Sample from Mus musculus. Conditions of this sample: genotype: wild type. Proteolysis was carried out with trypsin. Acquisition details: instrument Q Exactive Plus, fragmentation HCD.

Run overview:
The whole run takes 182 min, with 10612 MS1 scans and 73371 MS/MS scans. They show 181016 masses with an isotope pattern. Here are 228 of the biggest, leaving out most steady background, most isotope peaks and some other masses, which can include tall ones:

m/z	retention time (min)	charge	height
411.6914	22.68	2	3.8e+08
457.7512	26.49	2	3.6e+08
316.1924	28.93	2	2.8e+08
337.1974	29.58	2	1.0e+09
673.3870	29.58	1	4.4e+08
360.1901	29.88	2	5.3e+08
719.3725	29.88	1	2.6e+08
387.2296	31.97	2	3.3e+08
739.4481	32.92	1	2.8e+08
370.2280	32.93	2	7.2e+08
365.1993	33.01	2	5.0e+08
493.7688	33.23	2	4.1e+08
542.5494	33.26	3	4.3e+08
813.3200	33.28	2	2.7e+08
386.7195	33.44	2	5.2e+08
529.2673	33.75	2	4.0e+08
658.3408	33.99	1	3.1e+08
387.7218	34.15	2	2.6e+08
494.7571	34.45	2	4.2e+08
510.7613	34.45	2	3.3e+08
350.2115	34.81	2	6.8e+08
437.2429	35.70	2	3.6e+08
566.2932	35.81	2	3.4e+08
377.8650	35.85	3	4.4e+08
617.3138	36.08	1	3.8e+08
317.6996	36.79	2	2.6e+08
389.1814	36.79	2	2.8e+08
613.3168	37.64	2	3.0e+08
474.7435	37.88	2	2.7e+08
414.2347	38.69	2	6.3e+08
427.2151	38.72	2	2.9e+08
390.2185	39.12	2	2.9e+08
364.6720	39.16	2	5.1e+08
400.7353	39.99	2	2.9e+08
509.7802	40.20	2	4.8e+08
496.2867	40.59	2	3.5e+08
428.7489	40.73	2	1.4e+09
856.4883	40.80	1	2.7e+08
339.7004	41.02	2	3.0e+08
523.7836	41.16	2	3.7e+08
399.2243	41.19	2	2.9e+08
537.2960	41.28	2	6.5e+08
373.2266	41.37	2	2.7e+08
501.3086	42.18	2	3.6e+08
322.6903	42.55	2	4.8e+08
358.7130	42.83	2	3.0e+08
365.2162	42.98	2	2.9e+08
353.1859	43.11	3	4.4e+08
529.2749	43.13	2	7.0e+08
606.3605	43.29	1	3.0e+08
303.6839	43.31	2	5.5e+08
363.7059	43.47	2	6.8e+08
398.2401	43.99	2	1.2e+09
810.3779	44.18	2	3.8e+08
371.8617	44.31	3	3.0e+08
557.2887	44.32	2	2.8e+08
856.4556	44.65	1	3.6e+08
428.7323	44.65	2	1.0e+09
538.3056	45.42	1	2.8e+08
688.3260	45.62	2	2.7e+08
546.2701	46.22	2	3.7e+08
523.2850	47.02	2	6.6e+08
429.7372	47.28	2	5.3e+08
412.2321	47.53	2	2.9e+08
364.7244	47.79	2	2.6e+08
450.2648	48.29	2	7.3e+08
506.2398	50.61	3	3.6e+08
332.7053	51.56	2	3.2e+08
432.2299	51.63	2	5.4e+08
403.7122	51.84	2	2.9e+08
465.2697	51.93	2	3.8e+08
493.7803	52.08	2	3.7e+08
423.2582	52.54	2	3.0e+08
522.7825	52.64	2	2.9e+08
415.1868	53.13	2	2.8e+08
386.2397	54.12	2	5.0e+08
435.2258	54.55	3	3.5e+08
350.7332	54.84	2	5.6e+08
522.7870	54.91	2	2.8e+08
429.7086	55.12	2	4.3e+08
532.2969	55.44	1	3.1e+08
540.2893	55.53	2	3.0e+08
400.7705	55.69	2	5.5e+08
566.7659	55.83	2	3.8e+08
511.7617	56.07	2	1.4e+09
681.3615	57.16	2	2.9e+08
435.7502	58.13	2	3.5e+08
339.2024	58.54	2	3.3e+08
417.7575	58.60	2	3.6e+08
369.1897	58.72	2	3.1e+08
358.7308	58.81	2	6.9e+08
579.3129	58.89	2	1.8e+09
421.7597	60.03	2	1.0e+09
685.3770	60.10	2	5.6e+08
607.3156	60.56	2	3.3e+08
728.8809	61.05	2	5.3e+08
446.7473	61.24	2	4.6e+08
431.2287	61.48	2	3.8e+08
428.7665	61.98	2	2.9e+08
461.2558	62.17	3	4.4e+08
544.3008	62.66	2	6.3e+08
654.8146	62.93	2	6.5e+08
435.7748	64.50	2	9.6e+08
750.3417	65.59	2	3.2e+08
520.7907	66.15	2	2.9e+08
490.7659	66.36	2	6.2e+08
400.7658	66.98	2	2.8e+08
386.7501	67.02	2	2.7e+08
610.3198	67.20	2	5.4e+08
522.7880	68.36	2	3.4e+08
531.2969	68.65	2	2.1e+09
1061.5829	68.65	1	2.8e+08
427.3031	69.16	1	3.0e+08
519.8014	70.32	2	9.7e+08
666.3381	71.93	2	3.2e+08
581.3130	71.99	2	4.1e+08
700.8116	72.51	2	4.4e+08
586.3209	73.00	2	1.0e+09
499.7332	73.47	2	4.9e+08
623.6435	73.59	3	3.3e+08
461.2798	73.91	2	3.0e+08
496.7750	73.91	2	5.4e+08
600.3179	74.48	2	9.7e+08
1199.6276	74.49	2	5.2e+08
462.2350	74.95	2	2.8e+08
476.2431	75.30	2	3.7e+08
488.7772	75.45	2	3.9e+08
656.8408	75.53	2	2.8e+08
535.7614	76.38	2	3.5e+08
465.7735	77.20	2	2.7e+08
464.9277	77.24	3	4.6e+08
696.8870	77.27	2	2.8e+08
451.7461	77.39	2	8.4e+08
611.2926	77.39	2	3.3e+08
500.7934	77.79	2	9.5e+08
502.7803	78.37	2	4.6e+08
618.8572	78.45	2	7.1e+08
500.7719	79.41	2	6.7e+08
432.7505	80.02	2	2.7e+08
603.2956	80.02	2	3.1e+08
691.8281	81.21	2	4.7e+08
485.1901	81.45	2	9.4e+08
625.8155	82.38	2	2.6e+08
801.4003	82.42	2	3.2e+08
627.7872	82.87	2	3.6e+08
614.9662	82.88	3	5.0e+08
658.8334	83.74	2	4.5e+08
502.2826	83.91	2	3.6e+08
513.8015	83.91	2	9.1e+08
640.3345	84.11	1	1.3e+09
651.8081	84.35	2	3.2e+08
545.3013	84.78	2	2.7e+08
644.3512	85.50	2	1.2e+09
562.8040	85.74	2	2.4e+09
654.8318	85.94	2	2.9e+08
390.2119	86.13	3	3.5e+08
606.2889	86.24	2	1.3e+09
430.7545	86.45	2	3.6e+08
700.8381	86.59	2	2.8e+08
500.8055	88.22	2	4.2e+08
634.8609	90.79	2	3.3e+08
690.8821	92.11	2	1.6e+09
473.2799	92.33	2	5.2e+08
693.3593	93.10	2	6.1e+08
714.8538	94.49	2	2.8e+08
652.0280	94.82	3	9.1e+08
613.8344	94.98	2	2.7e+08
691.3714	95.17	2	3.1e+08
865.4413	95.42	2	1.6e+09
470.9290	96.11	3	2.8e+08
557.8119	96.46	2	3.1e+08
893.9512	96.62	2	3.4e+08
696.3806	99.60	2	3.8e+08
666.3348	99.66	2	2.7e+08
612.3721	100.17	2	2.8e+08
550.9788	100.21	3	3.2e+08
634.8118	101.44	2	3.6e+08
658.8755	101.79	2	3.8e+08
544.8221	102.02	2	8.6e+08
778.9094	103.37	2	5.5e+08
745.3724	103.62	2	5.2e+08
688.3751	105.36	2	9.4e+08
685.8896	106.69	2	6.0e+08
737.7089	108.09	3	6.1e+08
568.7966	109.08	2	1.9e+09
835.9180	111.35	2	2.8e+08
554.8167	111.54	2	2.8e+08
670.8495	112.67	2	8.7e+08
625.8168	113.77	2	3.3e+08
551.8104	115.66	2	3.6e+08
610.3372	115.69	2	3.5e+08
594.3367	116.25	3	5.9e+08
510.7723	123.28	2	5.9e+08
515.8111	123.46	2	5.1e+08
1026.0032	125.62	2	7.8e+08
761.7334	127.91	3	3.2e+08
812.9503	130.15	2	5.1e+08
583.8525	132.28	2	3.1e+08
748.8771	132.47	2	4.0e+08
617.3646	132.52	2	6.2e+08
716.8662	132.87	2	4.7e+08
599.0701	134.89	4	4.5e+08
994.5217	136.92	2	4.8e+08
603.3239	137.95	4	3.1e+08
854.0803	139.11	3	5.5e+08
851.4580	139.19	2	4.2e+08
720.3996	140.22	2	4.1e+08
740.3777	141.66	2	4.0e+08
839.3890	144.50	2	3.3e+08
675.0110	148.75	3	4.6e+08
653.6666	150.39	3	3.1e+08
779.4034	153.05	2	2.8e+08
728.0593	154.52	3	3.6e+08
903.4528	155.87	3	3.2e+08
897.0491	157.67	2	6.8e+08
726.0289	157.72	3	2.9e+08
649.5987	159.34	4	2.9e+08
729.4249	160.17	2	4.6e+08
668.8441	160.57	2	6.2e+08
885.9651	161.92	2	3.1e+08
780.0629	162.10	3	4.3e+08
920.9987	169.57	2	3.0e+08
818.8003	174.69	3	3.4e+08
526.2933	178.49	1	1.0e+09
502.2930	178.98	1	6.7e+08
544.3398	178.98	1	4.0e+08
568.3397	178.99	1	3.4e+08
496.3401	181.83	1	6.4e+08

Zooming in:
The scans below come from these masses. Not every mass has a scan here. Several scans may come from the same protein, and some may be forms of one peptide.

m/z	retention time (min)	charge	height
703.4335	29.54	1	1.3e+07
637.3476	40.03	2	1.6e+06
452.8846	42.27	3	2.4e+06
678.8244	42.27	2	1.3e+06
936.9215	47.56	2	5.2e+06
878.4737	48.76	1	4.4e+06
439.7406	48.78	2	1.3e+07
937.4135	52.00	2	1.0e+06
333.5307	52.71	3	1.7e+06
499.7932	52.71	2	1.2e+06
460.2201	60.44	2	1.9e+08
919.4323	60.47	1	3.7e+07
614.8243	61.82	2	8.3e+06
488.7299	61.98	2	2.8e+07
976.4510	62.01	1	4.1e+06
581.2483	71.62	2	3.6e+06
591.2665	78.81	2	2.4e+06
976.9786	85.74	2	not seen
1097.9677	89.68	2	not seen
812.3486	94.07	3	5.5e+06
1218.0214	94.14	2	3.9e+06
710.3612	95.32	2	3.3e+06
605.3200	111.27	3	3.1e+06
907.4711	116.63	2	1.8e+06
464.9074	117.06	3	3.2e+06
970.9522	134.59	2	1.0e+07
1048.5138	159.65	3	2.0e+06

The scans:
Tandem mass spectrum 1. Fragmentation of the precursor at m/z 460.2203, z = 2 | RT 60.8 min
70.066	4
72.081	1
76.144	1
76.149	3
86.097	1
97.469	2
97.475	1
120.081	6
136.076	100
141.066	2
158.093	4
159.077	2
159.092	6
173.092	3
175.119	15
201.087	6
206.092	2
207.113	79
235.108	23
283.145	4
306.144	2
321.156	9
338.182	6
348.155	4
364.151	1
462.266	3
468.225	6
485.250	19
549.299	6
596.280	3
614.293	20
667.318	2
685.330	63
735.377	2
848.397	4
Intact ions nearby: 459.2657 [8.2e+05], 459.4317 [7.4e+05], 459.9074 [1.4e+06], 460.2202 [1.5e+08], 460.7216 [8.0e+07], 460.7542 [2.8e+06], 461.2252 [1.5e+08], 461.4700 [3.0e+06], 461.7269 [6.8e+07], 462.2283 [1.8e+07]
Rank 1: AYAEFYR
Conf.: high, 99%
From: Cytochrome c oxidase subunit 6C (Cox6c, Q9CPQ1)
Ions assigned: 120.081 immonium F, 136.076 immonium Y, 158.093 y1-NH3, 173.092 AE-CO internal, 175.119 y1, 201.087 AE internal, 207.113 a2, 235.108 b2, 306.144 b3, 321.156 y2-NH3, 338.182 y2, 348.155 AEF internal, 364.151 YAE internal, 468.225 y3-NH3, 485.250 y3, 596.280 y4-H2O, 614.293 y4, 667.318 y5-H2O, 685.330 y5, 848.397 y6

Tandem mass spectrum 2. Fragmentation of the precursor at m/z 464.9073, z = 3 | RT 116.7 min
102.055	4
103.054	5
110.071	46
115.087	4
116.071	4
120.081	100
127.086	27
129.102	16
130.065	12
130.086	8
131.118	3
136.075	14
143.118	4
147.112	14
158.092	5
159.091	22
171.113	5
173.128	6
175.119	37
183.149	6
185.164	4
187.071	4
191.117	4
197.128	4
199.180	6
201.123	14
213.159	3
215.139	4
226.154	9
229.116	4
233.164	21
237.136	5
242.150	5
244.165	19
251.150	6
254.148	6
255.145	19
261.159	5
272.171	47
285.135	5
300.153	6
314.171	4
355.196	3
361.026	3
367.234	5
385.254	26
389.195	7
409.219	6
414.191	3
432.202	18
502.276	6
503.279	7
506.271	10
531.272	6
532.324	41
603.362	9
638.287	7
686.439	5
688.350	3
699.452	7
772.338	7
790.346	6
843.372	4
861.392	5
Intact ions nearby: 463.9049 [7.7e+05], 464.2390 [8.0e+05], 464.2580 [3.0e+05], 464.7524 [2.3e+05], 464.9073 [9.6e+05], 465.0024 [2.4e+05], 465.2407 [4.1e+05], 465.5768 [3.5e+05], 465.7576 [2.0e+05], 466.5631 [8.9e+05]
Rank 1: FFHVN[Deamidated]GSAFLPR
Conf.: fairly high, 95%
From: BTB/POZ domain-containing protein 17 (Btbd17, Q9DB72)
Ions assigned: 110.071 immonium H, 120.081 immonium F, 158.092 y1-NH3, 175.119 y1, 233.164 FL-CO internal, 237.136 HV internal, 255.145 y2-NH3, 261.159 FL internal, 272.171 y2, 285.135 FH internal, 385.254 y3, 414.191 b3-H2O, 432.202 b3, 503.279 a4, 531.272 b4, 532.324 y4, 603.362 y5, 772.338 b7-H2O, 790.346 b7, 843.372 b8-H2O, 861.392 b8

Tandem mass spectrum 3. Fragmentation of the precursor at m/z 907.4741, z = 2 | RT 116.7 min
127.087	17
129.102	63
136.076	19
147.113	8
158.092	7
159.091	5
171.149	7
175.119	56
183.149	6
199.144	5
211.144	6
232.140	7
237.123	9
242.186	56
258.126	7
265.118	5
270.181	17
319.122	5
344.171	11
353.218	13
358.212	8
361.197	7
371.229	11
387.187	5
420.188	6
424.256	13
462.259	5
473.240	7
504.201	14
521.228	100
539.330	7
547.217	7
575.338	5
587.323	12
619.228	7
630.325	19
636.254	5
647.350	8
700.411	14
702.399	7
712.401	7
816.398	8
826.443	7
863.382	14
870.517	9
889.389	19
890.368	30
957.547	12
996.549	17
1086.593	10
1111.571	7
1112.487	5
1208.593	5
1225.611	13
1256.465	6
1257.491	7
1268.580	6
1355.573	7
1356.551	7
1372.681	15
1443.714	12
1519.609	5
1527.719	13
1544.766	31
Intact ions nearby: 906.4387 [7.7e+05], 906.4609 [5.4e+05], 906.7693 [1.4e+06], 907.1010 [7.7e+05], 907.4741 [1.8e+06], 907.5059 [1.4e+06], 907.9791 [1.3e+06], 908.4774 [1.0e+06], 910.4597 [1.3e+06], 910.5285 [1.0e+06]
Rank 1: [Carbamidomethyl]-VITAFNDGLNHLDSLK
Conf.: medium, 65%
From: Beta-globin (Hbb-bs, A8DUK4), if the peptide is right
Ions assigned: 129.102 a1, 147.113 y1, 242.186 a2, 270.181 b2, 353.218 b3-H2O, 371.229 b3, 424.256 b4-H2O, 462.259 y4, 575.338 y5, 712.401 y6, 826.443 y7, 996.549 y9, 1111.571 y10, 1208.593 y11-NH3, 1225.611 y11, 1372.681 y12, 1443.714 y13, 1544.766 y14

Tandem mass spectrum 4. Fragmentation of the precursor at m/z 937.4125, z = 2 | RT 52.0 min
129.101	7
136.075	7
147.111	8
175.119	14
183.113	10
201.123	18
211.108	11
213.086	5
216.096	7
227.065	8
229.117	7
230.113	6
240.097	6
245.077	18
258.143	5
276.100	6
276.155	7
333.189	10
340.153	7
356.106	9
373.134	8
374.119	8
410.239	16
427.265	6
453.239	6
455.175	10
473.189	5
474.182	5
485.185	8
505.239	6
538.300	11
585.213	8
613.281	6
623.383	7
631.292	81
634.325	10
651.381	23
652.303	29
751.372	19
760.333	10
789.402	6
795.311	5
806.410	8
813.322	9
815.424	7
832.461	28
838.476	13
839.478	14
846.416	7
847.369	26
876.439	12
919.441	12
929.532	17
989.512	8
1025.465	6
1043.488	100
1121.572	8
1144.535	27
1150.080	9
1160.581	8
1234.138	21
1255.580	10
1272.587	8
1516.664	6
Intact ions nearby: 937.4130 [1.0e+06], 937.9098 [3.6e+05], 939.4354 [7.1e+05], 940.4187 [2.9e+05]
Rank 1: EVEN[Deamidated]EQTPVSEPEEEK
Conf.: high, 99%
From: Band 4.1-like protein 2 (Epb41l2, O70318)
Ions assigned: 129.101 y1-H2O, 147.111 y1, 201.123 a2, 211.108 b2-H2O, 227.065 EN[Deamidated]-H2O internal, 229.117 b2, 230.113 QT internal, 245.077 EN[Deamidated] internal, 258.143 y2-H2O, 276.155 y2, 340.153 b3-H2O, 356.106 EN[Deamidated]E-H2O internal, 373.134 N[Deamidated]EQ internal, 374.119 EN[Deamidated]E internal, 455.175 b4-H2O, 473.189 b4, 474.182 N[Deamidated]EQT internal, 485.185 EPEE internal, 613.281 y5-H2O, 631.292 y5, 760.333 y6, 813.322 b7-H2O, 847.369 y7, 1025.465 y9-H2O, 1043.488 y9, 1144.535 y10, 1255.580 y11-NH3, 1272.587 y11, 1516.664 y13

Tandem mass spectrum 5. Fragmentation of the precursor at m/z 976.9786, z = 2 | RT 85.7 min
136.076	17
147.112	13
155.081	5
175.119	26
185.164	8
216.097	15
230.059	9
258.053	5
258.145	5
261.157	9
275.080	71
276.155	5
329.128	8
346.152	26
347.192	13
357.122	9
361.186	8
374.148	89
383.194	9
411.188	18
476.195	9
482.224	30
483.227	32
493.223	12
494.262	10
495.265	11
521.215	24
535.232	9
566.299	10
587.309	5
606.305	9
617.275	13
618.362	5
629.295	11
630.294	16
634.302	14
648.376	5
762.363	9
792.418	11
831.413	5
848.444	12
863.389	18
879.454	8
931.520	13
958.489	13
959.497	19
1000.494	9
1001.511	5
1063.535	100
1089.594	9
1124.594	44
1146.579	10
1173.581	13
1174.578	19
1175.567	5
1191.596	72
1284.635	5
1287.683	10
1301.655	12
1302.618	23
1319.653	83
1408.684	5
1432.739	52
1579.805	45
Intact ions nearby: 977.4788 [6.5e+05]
Rank 1: C[Carbamidomethyl]NVFLQQSPSGSSATTLR
Conf.: high, 99%
From: Microtubule-actin cross-linking factor 1, isoforms 1/2/3/4 (Macf1, Q9QXZ0)
Ions assigned: 175.119 y1, 216.097 QS internal, 258.053 b2-NH3, 261.157 FL internal, 275.080 b2, 346.152 a3, 357.122 b3-NH3, 361.186 NVF internal, 374.148 b3, 493.223 a4, 521.215 b4, 606.305 a5, 617.275 b5-NH3, 634.302 b5, 762.363 b6, 792.418 y8, 879.454 y9, 958.489 y10-H2O, 1063.535 y11, 1173.581 y12-H2O, 1174.578 y12-NH3, 1191.596 y12, 1302.618 y13-NH3, 1319.653 y13, 1432.739 y14, 1579.805 y15

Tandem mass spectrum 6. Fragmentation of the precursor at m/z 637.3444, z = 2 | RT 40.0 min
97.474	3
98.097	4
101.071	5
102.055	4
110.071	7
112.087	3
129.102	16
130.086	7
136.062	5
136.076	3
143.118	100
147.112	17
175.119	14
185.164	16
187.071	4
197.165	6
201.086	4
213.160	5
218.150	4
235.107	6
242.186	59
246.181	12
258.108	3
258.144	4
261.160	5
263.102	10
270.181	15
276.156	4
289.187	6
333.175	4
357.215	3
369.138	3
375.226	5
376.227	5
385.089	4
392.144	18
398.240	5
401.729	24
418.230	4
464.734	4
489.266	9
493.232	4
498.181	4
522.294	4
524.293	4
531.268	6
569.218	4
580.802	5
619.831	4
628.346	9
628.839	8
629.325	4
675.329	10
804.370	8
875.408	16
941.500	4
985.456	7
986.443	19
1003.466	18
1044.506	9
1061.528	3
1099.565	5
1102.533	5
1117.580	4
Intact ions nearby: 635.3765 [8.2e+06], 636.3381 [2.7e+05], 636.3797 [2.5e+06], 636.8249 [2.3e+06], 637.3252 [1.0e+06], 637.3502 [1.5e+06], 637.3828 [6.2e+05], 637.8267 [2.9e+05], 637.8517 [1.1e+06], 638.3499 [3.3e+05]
Rank 1: RVTVLEQN[Deamidated]GEK
Conf.: very low, 30%
Runners-up: RVTVLEQ[Deamidated]NGEK (very low, 10%)
The site of the modification is ambiguous.
From: Charged multivesicular body protein 7 (Chmp7, Q8R1T1), if the peptide is right
Ions assigned (first sequence): 101.071 immonium Q, 102.055 immonium E, 112.087 immonium R-NH3, 129.102 y1-H2O, 130.086 y1-NH3, 147.112 y1, 258.144 y2-H2O, 276.156 y2, 333.175 y3, 628.346 p-H2O²⁺, 941.500 b8, 1099.565 y10-H2O, 1117.580 y10

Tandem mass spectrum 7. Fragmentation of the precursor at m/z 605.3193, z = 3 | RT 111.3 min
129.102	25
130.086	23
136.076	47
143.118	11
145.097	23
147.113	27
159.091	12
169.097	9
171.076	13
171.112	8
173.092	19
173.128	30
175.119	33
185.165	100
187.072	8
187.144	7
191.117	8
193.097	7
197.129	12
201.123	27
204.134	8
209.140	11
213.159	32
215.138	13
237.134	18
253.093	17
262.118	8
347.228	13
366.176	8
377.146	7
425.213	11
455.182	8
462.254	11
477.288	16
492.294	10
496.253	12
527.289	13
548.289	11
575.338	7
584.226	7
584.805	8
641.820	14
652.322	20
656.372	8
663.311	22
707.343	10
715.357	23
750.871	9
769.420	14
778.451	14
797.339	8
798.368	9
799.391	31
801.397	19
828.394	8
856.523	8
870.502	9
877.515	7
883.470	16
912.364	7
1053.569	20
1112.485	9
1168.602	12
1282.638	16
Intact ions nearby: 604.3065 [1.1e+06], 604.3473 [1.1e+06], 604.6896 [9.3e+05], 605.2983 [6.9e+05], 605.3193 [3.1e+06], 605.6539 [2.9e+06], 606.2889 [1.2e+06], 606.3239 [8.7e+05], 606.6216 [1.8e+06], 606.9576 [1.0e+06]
Rank 1: VITAFNDGLNH[Carbamidomethyl]LDSLK
Conf.: fairly high, 90%
From: Beta-globin (Hbb-bs, A8DUK4)
Ions assigned: 129.102 y1-H2O, 130.086 y1-NH3, 147.113 y1, 185.165 a2, 213.159 b2, 347.228 y3, 377.146 FND internal, 462.254 y4, 527.289 y9²⁺, 575.338 y5, 584.805 y10²⁺, 641.820 y11²⁺, 715.357 y12²⁺, 750.871 y13²⁺, 769.420 y6, 801.397 y14²⁺, 883.470 y7, 1053.569 y9, 1168.602 y10, 1282.638 y11

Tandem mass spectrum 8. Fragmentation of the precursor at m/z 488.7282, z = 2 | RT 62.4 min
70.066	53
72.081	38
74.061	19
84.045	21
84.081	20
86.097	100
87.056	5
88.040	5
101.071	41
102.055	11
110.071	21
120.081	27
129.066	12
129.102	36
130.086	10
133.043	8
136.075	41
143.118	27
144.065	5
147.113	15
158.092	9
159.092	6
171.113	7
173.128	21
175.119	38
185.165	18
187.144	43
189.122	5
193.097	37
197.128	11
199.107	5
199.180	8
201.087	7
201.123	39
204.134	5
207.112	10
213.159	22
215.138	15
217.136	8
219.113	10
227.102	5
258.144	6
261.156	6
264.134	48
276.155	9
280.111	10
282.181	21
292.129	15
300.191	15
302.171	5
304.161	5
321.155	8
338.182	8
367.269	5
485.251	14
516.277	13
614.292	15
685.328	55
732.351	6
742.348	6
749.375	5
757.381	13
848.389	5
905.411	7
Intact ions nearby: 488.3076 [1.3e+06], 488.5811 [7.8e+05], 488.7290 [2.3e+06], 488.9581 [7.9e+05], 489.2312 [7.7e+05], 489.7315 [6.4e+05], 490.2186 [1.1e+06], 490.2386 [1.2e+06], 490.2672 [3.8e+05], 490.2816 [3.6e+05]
Relative to scan 1, this peptide measures about 57.02 Da heavier. The peaks in common include that scan's y1, y2, y3, y4, y5 and y6. Moved by the same mass: that scan's b2 to 292.129.
Rank 1: [Carbamidomethyl]-AYAEFYR
Conf.: fairly high, 85%
From: Cytochrome c oxidase subunit 6C (Cox6c, Q9CPQ1)
Ions assigned: 84.045 immonium E-H2O, 101.071 a1, 102.055 immonium E, 120.081 immonium F, 129.066 b1, 136.075 immonium Y, 158.092 y1-NH3, 175.119 y1, 264.134 a2, 292.129 b2, 321.155 y2-NH3, 338.182 y2, 485.251 y3, 614.292 y4, 685.328 y5, 848.389 y6

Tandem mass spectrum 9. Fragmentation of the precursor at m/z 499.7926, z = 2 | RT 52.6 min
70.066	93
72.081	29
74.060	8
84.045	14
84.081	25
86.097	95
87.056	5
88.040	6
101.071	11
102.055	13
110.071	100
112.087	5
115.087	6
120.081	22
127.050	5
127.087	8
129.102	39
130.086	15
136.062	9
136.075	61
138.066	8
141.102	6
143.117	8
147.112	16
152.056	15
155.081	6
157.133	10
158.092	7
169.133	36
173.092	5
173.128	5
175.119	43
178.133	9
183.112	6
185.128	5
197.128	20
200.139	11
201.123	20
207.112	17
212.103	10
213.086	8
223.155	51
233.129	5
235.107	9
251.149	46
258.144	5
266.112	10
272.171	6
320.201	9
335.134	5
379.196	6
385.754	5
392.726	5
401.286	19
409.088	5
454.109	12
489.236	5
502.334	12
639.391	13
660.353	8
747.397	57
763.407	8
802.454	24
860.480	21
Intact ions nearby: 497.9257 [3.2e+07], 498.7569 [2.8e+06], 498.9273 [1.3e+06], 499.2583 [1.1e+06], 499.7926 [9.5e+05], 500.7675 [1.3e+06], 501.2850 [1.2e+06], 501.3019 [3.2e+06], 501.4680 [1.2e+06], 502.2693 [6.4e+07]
Rank 1: PVYHTLIR
Conf.: high, 98%
From: BTB/POZ domain-containing protein 17 (Btbd17, Q9DB72)
Ions assigned: 70.066 immonium P, 72.081 immonium V, 74.060 immonium T, 86.097 immonium L/I, 110.071 immonium H, 112.087 immonium R-NH3, 136.075 immonium Y, 158.092 y1-NH3, 169.133 a2, 175.119 y1, 197.128 b2, 320.201 y5²⁺, 392.726 y6-H2O²⁺, 401.286 y3, 502.334 y4, 639.391 y5, 802.454 y6

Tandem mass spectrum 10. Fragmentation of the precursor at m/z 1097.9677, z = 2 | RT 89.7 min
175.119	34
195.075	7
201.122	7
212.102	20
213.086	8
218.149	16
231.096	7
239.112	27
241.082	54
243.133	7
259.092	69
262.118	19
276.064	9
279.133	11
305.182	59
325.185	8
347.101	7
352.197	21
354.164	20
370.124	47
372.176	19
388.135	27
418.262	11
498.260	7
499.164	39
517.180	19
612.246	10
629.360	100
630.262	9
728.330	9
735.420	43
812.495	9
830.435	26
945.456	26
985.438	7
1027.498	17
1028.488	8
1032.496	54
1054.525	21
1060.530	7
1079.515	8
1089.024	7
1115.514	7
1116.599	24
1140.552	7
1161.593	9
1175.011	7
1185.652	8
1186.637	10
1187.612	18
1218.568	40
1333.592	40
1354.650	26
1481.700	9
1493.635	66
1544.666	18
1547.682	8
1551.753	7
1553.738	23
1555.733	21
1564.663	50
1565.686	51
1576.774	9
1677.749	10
Rank 1: EEEELAC[Carbamidomethyl]DWSDSNPNISAK selected as M+1
Conf.: high, 99%
From: Microtubule-actin cross-linking factor 1, isoforms 1/2/3/4 (Macf1, Q9QXZ0)
Ions assigned: 201.122 y2-NH3, 212.102 NP internal, 218.149 y2, 231.096 a2, 241.082 b2-H2O, 243.133 EL internal, 259.092 b2, 276.064 C[Carbamidomethyl]D internal, 305.182 y3, 325.185 PNI internal, 347.101 AC[Carbamidomethyl]D internal, 354.164 EEL-H2O internal, 370.124 b3-H2O, 372.176 EEL internal, 388.135 b3, 418.262 y4, 499.164 b4-H2O, 517.180 b4, 612.246 b5-H2O, 629.360 y6, 630.262 b5, 830.435 y8, 945.456 y9, 1032.496 y10, 1218.568 y11, 1333.592 y12, 1493.635 y13, 1564.663 y14, 1677.749 y15

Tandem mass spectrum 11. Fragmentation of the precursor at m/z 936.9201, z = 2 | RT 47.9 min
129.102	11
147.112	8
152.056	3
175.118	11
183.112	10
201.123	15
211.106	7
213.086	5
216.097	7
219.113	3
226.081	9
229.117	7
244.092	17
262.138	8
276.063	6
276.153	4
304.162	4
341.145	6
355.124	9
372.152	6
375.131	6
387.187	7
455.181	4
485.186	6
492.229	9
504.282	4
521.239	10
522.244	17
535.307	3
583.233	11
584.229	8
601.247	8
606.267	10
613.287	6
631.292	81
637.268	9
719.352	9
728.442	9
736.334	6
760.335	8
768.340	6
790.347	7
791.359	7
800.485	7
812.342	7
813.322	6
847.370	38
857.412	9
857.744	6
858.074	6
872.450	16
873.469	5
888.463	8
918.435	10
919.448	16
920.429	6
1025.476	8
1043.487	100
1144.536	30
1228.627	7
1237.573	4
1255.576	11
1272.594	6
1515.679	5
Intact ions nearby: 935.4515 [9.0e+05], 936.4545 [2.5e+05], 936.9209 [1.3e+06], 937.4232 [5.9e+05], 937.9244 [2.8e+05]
Against scan 4, the neutral mass is about 0.98 Da lighter. Shared peaks include that scan's y1, y2, y5, y6, y7, y9, y10 and y11. Shifted by that mass: that scan's y13 to 1515.679.
Rank 1: EVENEQTPVSEPEEEK
Conf.: high, 99%
From: Band 4.1-like protein 2 (Epb41l2, O70318)
Ions assigned: 129.102 y1-H2O, 147.112 y1, 201.123 a2, 211.106 b2-H2O, 216.097 EN-CO internal, 226.081 EN-H2O internal, 229.117 b2, 244.092 EN internal, 276.153 y2, 372.152 NEQ internal, 387.187 y3-H2O, 455.181 b4-NH3, 485.186 EPEE internal, 522.244 y9²⁺, 583.233 b5-H2O, 601.247 b5, 613.287 y5-H2O, 631.292 y5, 760.335 y6, 812.342 b7-H2O, 813.322 b7-NH3, 847.370 y7, 1025.476 y9-H2O, 1043.487 y9, 1144.536 y10, 1255.576 y11-NH3, 1272.594 y11, 1515.679 y13

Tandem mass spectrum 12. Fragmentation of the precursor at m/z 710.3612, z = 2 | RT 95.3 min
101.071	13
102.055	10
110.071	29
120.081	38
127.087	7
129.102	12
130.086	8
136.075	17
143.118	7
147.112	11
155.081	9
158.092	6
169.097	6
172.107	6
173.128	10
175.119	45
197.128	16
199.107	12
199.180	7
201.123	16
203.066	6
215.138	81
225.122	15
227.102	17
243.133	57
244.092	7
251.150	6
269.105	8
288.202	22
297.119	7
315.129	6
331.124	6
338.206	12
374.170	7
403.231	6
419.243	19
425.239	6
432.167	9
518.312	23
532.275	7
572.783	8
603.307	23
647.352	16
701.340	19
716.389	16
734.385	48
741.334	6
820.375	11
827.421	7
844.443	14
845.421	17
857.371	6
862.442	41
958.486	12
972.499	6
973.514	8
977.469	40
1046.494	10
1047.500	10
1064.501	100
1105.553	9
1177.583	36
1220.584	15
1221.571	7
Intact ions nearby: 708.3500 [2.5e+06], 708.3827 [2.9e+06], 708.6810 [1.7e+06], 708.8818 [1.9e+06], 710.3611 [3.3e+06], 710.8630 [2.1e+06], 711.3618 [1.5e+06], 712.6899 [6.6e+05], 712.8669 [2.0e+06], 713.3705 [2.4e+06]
Rank 1: ELLSN[Deamidated]QSEVMLR
Conf.: high, 99%
From: BTB/POZ domain-containing protein 17 (Btbd17, Q9DB72)
Ions assigned: 101.071 immonium Q, 102.055 a1, 158.092 y1-NH3, 173.128 LS-CO internal, 175.119 y1, 201.123 LS internal, 203.066 SN[Deamidated] internal, 215.138 a2, 225.122 b2-H2O, 243.133 b2, 244.092 N[Deamidated]Q internal, 288.202 y2, 331.124 SN[Deamidated]Q internal, 338.206 b3-H2O, 419.243 y3, 425.239 b4-H2O, 518.312 y4, 647.352 y5, 734.385 y6, 845.421 y7-NH3, 862.442 y7, 977.469 y8, 1046.494 y9-H2O, 1047.500 y9-H2O isotope, 1064.501 y9, 1177.583 y10

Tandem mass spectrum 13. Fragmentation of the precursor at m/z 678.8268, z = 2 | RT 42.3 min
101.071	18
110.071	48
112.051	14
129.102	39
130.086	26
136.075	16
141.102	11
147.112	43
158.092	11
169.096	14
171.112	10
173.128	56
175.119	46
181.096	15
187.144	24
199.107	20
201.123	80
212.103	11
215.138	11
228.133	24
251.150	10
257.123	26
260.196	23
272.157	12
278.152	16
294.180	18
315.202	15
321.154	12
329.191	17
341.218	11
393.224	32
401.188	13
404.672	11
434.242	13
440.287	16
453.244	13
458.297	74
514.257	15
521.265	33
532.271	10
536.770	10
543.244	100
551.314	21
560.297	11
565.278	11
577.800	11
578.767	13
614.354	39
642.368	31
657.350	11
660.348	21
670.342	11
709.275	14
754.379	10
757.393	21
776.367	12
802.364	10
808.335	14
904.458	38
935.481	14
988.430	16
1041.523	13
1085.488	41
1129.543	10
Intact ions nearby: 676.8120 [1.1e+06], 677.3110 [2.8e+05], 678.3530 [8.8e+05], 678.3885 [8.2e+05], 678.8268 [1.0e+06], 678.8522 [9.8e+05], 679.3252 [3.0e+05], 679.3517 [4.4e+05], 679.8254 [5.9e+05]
Rank 1: SLAPGEC[Carbamidomethyl]HQVMK
Conf.: high, 99%
From: Microtubule-actin cross-linking factor 1, isoforms 1/2/3/4 (Macf1, Q9QXZ0)
Ions assigned: 101.071 immonium Q, 110.071 immonium H, 129.102 y1-H2O, 130.086 y1-NH3, 147.112 y1, 173.128 a2, 201.123 b2, 272.157 b3, 278.152 y2, 543.244 y9²⁺, 578.767 y10²⁺, 802.364 y6, 988.430 y8, 1085.488 y9

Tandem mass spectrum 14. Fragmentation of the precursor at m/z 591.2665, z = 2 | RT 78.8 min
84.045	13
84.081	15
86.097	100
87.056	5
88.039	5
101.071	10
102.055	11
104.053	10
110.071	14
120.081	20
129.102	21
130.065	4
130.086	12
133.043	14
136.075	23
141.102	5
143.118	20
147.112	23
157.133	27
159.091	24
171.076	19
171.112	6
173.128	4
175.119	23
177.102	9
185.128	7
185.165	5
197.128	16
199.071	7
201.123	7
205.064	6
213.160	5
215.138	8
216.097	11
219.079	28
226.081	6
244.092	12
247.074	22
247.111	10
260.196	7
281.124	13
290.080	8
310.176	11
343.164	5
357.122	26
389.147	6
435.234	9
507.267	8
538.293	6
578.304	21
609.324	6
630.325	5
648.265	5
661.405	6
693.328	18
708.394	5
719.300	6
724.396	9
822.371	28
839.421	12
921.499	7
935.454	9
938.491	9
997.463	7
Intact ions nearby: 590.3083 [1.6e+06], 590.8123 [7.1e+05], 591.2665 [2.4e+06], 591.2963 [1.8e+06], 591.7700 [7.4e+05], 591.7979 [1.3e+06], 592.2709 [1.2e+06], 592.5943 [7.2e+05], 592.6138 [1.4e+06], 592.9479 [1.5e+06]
Rank 1: DMIEDAGFQR
Conf.: high, 99%
From: 2-methoxy-6-polyprenyl-1,4-benzoquinol methylase, mitochondrial (Coq5, Q9CXI0)
Ions assigned: 84.045 immonium E-H2O, 86.097 immonium L/I, 88.039 a1, 101.071 immonium Q, 102.055 immonium E, 104.053 immonium M, 120.081 immonium F, 175.119 y1, 219.079 a2, 244.092 DAG internal, 247.074 b2, 507.267 y4, 578.304 y5, 693.328 y6, 822.371 y7, 935.454 y8

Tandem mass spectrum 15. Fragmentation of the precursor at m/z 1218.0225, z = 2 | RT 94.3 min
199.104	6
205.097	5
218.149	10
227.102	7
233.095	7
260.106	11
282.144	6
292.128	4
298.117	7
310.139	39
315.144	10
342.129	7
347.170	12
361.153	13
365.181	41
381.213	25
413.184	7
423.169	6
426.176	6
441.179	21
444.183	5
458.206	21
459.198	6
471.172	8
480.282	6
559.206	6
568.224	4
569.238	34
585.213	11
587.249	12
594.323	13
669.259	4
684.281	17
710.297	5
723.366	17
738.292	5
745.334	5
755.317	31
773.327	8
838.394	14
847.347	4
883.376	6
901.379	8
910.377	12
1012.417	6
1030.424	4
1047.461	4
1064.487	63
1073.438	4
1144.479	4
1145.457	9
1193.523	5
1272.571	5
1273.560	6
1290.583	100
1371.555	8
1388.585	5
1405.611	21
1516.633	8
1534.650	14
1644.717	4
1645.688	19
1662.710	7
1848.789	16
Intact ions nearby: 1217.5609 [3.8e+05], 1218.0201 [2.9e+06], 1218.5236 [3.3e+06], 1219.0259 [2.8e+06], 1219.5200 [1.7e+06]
Rank 1: EPTMQWQEDPEPEDENVYAK
Conf.: high, 99%
From: NADH dehydrogenase [ubiquinone] 1 beta subcomplex subunit 11, mitochondrial (Ndufb11, O09111)
Ions assigned: 218.149 y2, 227.102 b2, 233.095 TM internal, 260.106 MQ internal, 310.139 b3-H2O, 315.144 QW internal, 342.129 EDP internal, 361.153 TMQ internal, 381.213 y3, 426.176 WQE-H2O internal, 441.179 b4-H2O, 444.183 WQE internal, 458.206 PTMQ internal, 471.172 EDPE internal, 480.282 y4, 568.224 PEPED internal, 569.238 b5-H2O, 585.213 PEDEN internal, 587.249 b5, 594.323 y5, 684.281 PEDENV internal, 723.366 y6, 745.334 a6, 755.317 b6-H2O, 773.327 b6, 838.394 y7, 883.376 b7-H2O, 901.379 b7, 1012.417 b8-H2O, 1030.424 b8, 1047.461 y9-NH3, 1064.487 y9, 1145.457 b9, 1193.523 y10, 1272.571 y11-H2O, 1273.560 y11-NH3, 1290.583 y11, 1371.555 b11, 1388.585 y12-NH3, 1405.611 y12, 1516.633 y13-H2O, 1534.650 y13, 1645.688 y14-NH3, 1662.710 y14, 1848.789 y15

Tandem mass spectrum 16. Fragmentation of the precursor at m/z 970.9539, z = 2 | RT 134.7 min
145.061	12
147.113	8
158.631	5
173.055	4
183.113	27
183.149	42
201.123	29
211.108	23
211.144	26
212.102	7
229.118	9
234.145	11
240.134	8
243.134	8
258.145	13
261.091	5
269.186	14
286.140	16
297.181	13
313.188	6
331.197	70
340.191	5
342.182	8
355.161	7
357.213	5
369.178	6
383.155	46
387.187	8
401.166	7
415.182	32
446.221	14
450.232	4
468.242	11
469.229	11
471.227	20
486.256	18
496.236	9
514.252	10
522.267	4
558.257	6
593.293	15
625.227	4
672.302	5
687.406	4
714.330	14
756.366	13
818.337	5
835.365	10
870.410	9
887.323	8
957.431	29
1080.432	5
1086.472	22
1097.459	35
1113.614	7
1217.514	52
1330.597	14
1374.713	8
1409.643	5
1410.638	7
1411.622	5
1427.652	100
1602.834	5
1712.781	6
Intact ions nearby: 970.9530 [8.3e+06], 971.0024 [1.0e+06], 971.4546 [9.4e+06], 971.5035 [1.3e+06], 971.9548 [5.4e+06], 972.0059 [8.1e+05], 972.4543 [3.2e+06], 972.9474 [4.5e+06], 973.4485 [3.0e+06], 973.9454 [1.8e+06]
Rank 1: EVN[Deamidated]GLPIMESNYFDPSK
Conf.: high, 98%
From: NADH dehydrogenase [ubiquinone] 1 beta subcomplex subunit 11, mitochondrial (Ndufb11, O09111)
Ions assigned: 145.061 N[Deamidated]G-CO internal, 147.113 y1, 173.055 N[Deamidated]G internal, 183.149 LP-CO internal, 201.123 a2, 211.108 b2-H2O, 211.144 LP internal, 229.118 b2, 234.145 y2, 261.091 ME internal, 286.140 N[Deamidated]GL internal, 313.188 y3-H2O, 331.197 y3, 342.182 PIM internal, 383.155 b4-H2O, 401.166 b4, 446.221 y4, 471.227 PIME internal, 486.256 a5, 496.236 b5-H2O, 514.252 b5, 558.257 PIMES internal, 593.293 y5, 672.302 PIMESN internal, 714.330 y12²⁺, 957.431 y8, 1086.472 y9, 1217.514 y10, 1330.597 y11, 1409.643 y12-H2O, 1410.638 y12-H2O isotope, 1427.652 y12, 1712.781 y15

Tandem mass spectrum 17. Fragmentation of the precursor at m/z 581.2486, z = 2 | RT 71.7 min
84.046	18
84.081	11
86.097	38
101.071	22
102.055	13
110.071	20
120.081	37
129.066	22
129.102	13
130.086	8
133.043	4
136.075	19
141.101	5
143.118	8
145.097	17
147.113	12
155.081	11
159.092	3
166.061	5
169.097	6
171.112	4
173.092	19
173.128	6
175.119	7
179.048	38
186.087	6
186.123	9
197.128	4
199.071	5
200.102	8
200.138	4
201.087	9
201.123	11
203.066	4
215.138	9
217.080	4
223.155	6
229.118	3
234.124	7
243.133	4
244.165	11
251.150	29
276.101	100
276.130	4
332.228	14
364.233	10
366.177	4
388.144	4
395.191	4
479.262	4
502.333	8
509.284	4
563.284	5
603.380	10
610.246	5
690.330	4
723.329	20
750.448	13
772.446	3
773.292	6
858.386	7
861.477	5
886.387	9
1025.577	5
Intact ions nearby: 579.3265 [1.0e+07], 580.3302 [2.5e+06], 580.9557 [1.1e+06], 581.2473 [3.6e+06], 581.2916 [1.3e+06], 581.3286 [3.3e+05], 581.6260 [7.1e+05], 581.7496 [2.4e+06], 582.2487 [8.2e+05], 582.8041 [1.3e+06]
Rank 1: LHLDEDYPC[Carbamidomethyl]
Conf.: high, 99%
From: Protein NipSnap homolog 1 (Nipsnap1, O55125)
Ions assigned: 84.046 immonium E-H2O, 86.097 immonium L/I, 102.055 immonium E, 110.071 immonium H, 133.043 immonium C(cam), 136.075 immonium Y, 179.048 y1, 223.155 a2, 251.150 b2, 276.101 y2, 364.233 b3, 366.177 HLD internal, 479.262 b4, 723.329 b6, 886.387 b7

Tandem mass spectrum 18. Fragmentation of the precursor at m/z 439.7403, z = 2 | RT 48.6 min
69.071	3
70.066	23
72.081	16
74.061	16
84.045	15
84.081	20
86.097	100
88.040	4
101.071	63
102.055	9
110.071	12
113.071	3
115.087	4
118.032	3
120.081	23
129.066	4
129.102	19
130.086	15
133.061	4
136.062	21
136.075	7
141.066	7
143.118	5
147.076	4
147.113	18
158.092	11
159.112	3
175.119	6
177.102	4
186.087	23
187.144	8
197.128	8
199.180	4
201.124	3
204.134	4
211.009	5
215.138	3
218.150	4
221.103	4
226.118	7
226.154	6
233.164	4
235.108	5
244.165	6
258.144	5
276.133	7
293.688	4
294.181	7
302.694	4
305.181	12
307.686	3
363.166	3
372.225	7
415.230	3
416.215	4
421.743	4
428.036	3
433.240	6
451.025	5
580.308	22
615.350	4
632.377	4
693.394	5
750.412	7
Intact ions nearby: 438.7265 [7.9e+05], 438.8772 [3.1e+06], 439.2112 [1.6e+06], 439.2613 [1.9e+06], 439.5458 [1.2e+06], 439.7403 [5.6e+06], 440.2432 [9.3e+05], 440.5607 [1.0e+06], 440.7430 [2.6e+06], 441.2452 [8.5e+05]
Rank 1: [Carbamidomethyl]-AGIFQSAK
Conf.: fairly high, 90%
From: Cytochrome c oxidase subunit 6C (Cox6c, Q9CPQ1)
Ions assigned: 84.045 immonium Q-NH3, 84.081 immonium K-NH3, 86.097 immonium L/I, 101.071 a1, 120.081 immonium F, 129.066 b1, 129.102 y1-H2O, 130.086 y1-NH3, 147.113 y1, 158.092 a2, 186.087 b2, 201.124 y2-NH3, 218.150 y2, 276.133 FQ internal, 305.181 y3, 363.166 FQS internal, 415.230 y4-H2O, 416.215 y4-NH3, 433.240 y4, 580.308 y5, 693.394 y6, 750.412 y7

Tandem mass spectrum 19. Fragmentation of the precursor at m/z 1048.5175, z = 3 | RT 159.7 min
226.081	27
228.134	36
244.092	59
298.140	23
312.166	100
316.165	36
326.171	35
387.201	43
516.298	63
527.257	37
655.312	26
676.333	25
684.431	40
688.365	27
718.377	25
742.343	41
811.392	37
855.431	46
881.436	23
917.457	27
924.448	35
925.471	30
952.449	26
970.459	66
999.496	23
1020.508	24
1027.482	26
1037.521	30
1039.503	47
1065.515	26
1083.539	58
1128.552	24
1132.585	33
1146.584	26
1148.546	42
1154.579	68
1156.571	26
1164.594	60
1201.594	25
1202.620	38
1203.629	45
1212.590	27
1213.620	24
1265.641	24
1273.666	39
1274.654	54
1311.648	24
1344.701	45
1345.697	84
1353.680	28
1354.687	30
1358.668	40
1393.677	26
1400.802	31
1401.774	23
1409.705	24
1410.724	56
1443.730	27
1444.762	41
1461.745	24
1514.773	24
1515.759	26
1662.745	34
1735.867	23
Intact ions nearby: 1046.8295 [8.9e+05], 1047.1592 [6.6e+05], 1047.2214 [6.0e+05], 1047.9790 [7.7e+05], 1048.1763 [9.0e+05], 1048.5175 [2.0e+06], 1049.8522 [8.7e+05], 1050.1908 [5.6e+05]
Rank 1: ENLDTLEHLVTTLGSC[Carbamidomethyl]GFALDLSQHQDK selected as M+2
Conf.: high, 99%
From: Microtubule-actin cross-linking factor 1, isoforms 1/2/3/4 (Macf1, Q9QXZ0)
Ions assigned: 226.081 b2-H2O, 244.092 b2, 527.257 y4, 655.312 y5, 742.343 y6, 855.431 y7, 924.448 a8, 952.449 b8, 970.459 y8, 1037.521 a9, 1065.515 b9, 1083.539 y9, 1146.584 b10-H2O, 1154.579 y10, 1164.594 b10, 1265.641 b11, 1358.668 y12, 1461.745 b13-H2O, 1662.745 y15

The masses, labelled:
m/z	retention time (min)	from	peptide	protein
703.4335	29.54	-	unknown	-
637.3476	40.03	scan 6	RVTVLEQN[Deamidated]GEK (only a guess)	Chmp7, if the peptide is right
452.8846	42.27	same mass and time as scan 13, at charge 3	SLAPGEC[Carbamidomethyl]HQVMK	Macf1
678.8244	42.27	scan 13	SLAPGEC[Carbamidomethyl]HQVMK	Macf1
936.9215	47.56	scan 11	EVENEQTPVSEPEEEK	Epb41l2
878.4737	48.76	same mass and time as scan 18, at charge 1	[Carbamidomethyl]-AGIFQSAK	Cox6c
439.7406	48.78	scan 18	[Carbamidomethyl]-AGIFQSAK	Cox6c
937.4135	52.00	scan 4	EVEN[Deamidated]EQTPVSEPEEEK	Epb41l2
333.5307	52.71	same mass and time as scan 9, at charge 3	PVYHTLIR	Btbd17
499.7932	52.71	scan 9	PVYHTLIR	Btbd17
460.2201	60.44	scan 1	AYAEFYR	Cox6c
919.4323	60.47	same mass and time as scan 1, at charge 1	AYAEFYR	Cox6c
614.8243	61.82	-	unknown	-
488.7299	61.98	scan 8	[Carbamidomethyl]-AYAEFYR	Cox6c
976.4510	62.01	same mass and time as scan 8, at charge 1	[Carbamidomethyl]-AYAEFYR	Cox6c
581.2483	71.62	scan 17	LHLDEDYPC[Carbamidomethyl]	Nipsnap1
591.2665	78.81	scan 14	DMIEDAGFQR	Coq5
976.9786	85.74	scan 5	C[Carbamidomethyl]NVFLQQSPSGSSATTLR	Macf1
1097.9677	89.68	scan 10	EEEELAC[Carbamidomethyl]DWSDSNPNISAK selected as M+1	Macf1
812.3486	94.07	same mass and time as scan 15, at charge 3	EPTMQWQEDPEPEDENVYAK	Ndufb11
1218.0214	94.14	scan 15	EPTMQWQEDPEPEDENVYAK	Ndufb11
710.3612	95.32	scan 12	ELLSN[Deamidated]QSEVMLR	Btbd17
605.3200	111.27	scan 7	VITAFNDGLNH[Carbamidomethyl]LDSLK	Hbb-bs
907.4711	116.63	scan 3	[Carbamidomethyl]-VITAFNDGLNHLDSLK (uncertain)	Hbb-bs, if the peptide is right
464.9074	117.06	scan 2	FFHVN[Deamidated]GSAFLPR	Btbd17
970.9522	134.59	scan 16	EVN[Deamidated]GLPIMESNYFDPSK	Ndufb11
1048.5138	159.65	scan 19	ENLDTLEHLVTTLGSC[Carbamidomethyl]GFALDLSQHQDK selected as M+2	Macf1

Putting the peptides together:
- Scans 1, 8 and 18: 2 peptides of Cytochrome c oxidase subunit 6C (Cox6c, Q9CPQ1). These scans cover residues 49-55 and 69-76 of its 76 residues.
- Scans 2, 9 and 12: 3 peptides of BTB/POZ domain-containing protein 17 (Btbd17, Q9DB72). These scans cover residues 96-107, 303-314 and 468-475 of its 478 residues.
- Scans 5, 10, 13 and 19: 4 peptides of Microtubule-actin cross-linking factor 1, isoforms 1/2/3/4 (Macf1, Q9QXZ0). These scans cover residues 700-718, 980-991, 1115-1132 and 4235-4262 of its 7354 residues.
- Scans 15 and 16: 2 peptides of NADH dehydrogenase [ubiquinone] 1 beta subcomplex subunit 11, mitochondrial (Ndufb11, O09111). These scans cover residues 48-67 and 128-144 of its 151 residues.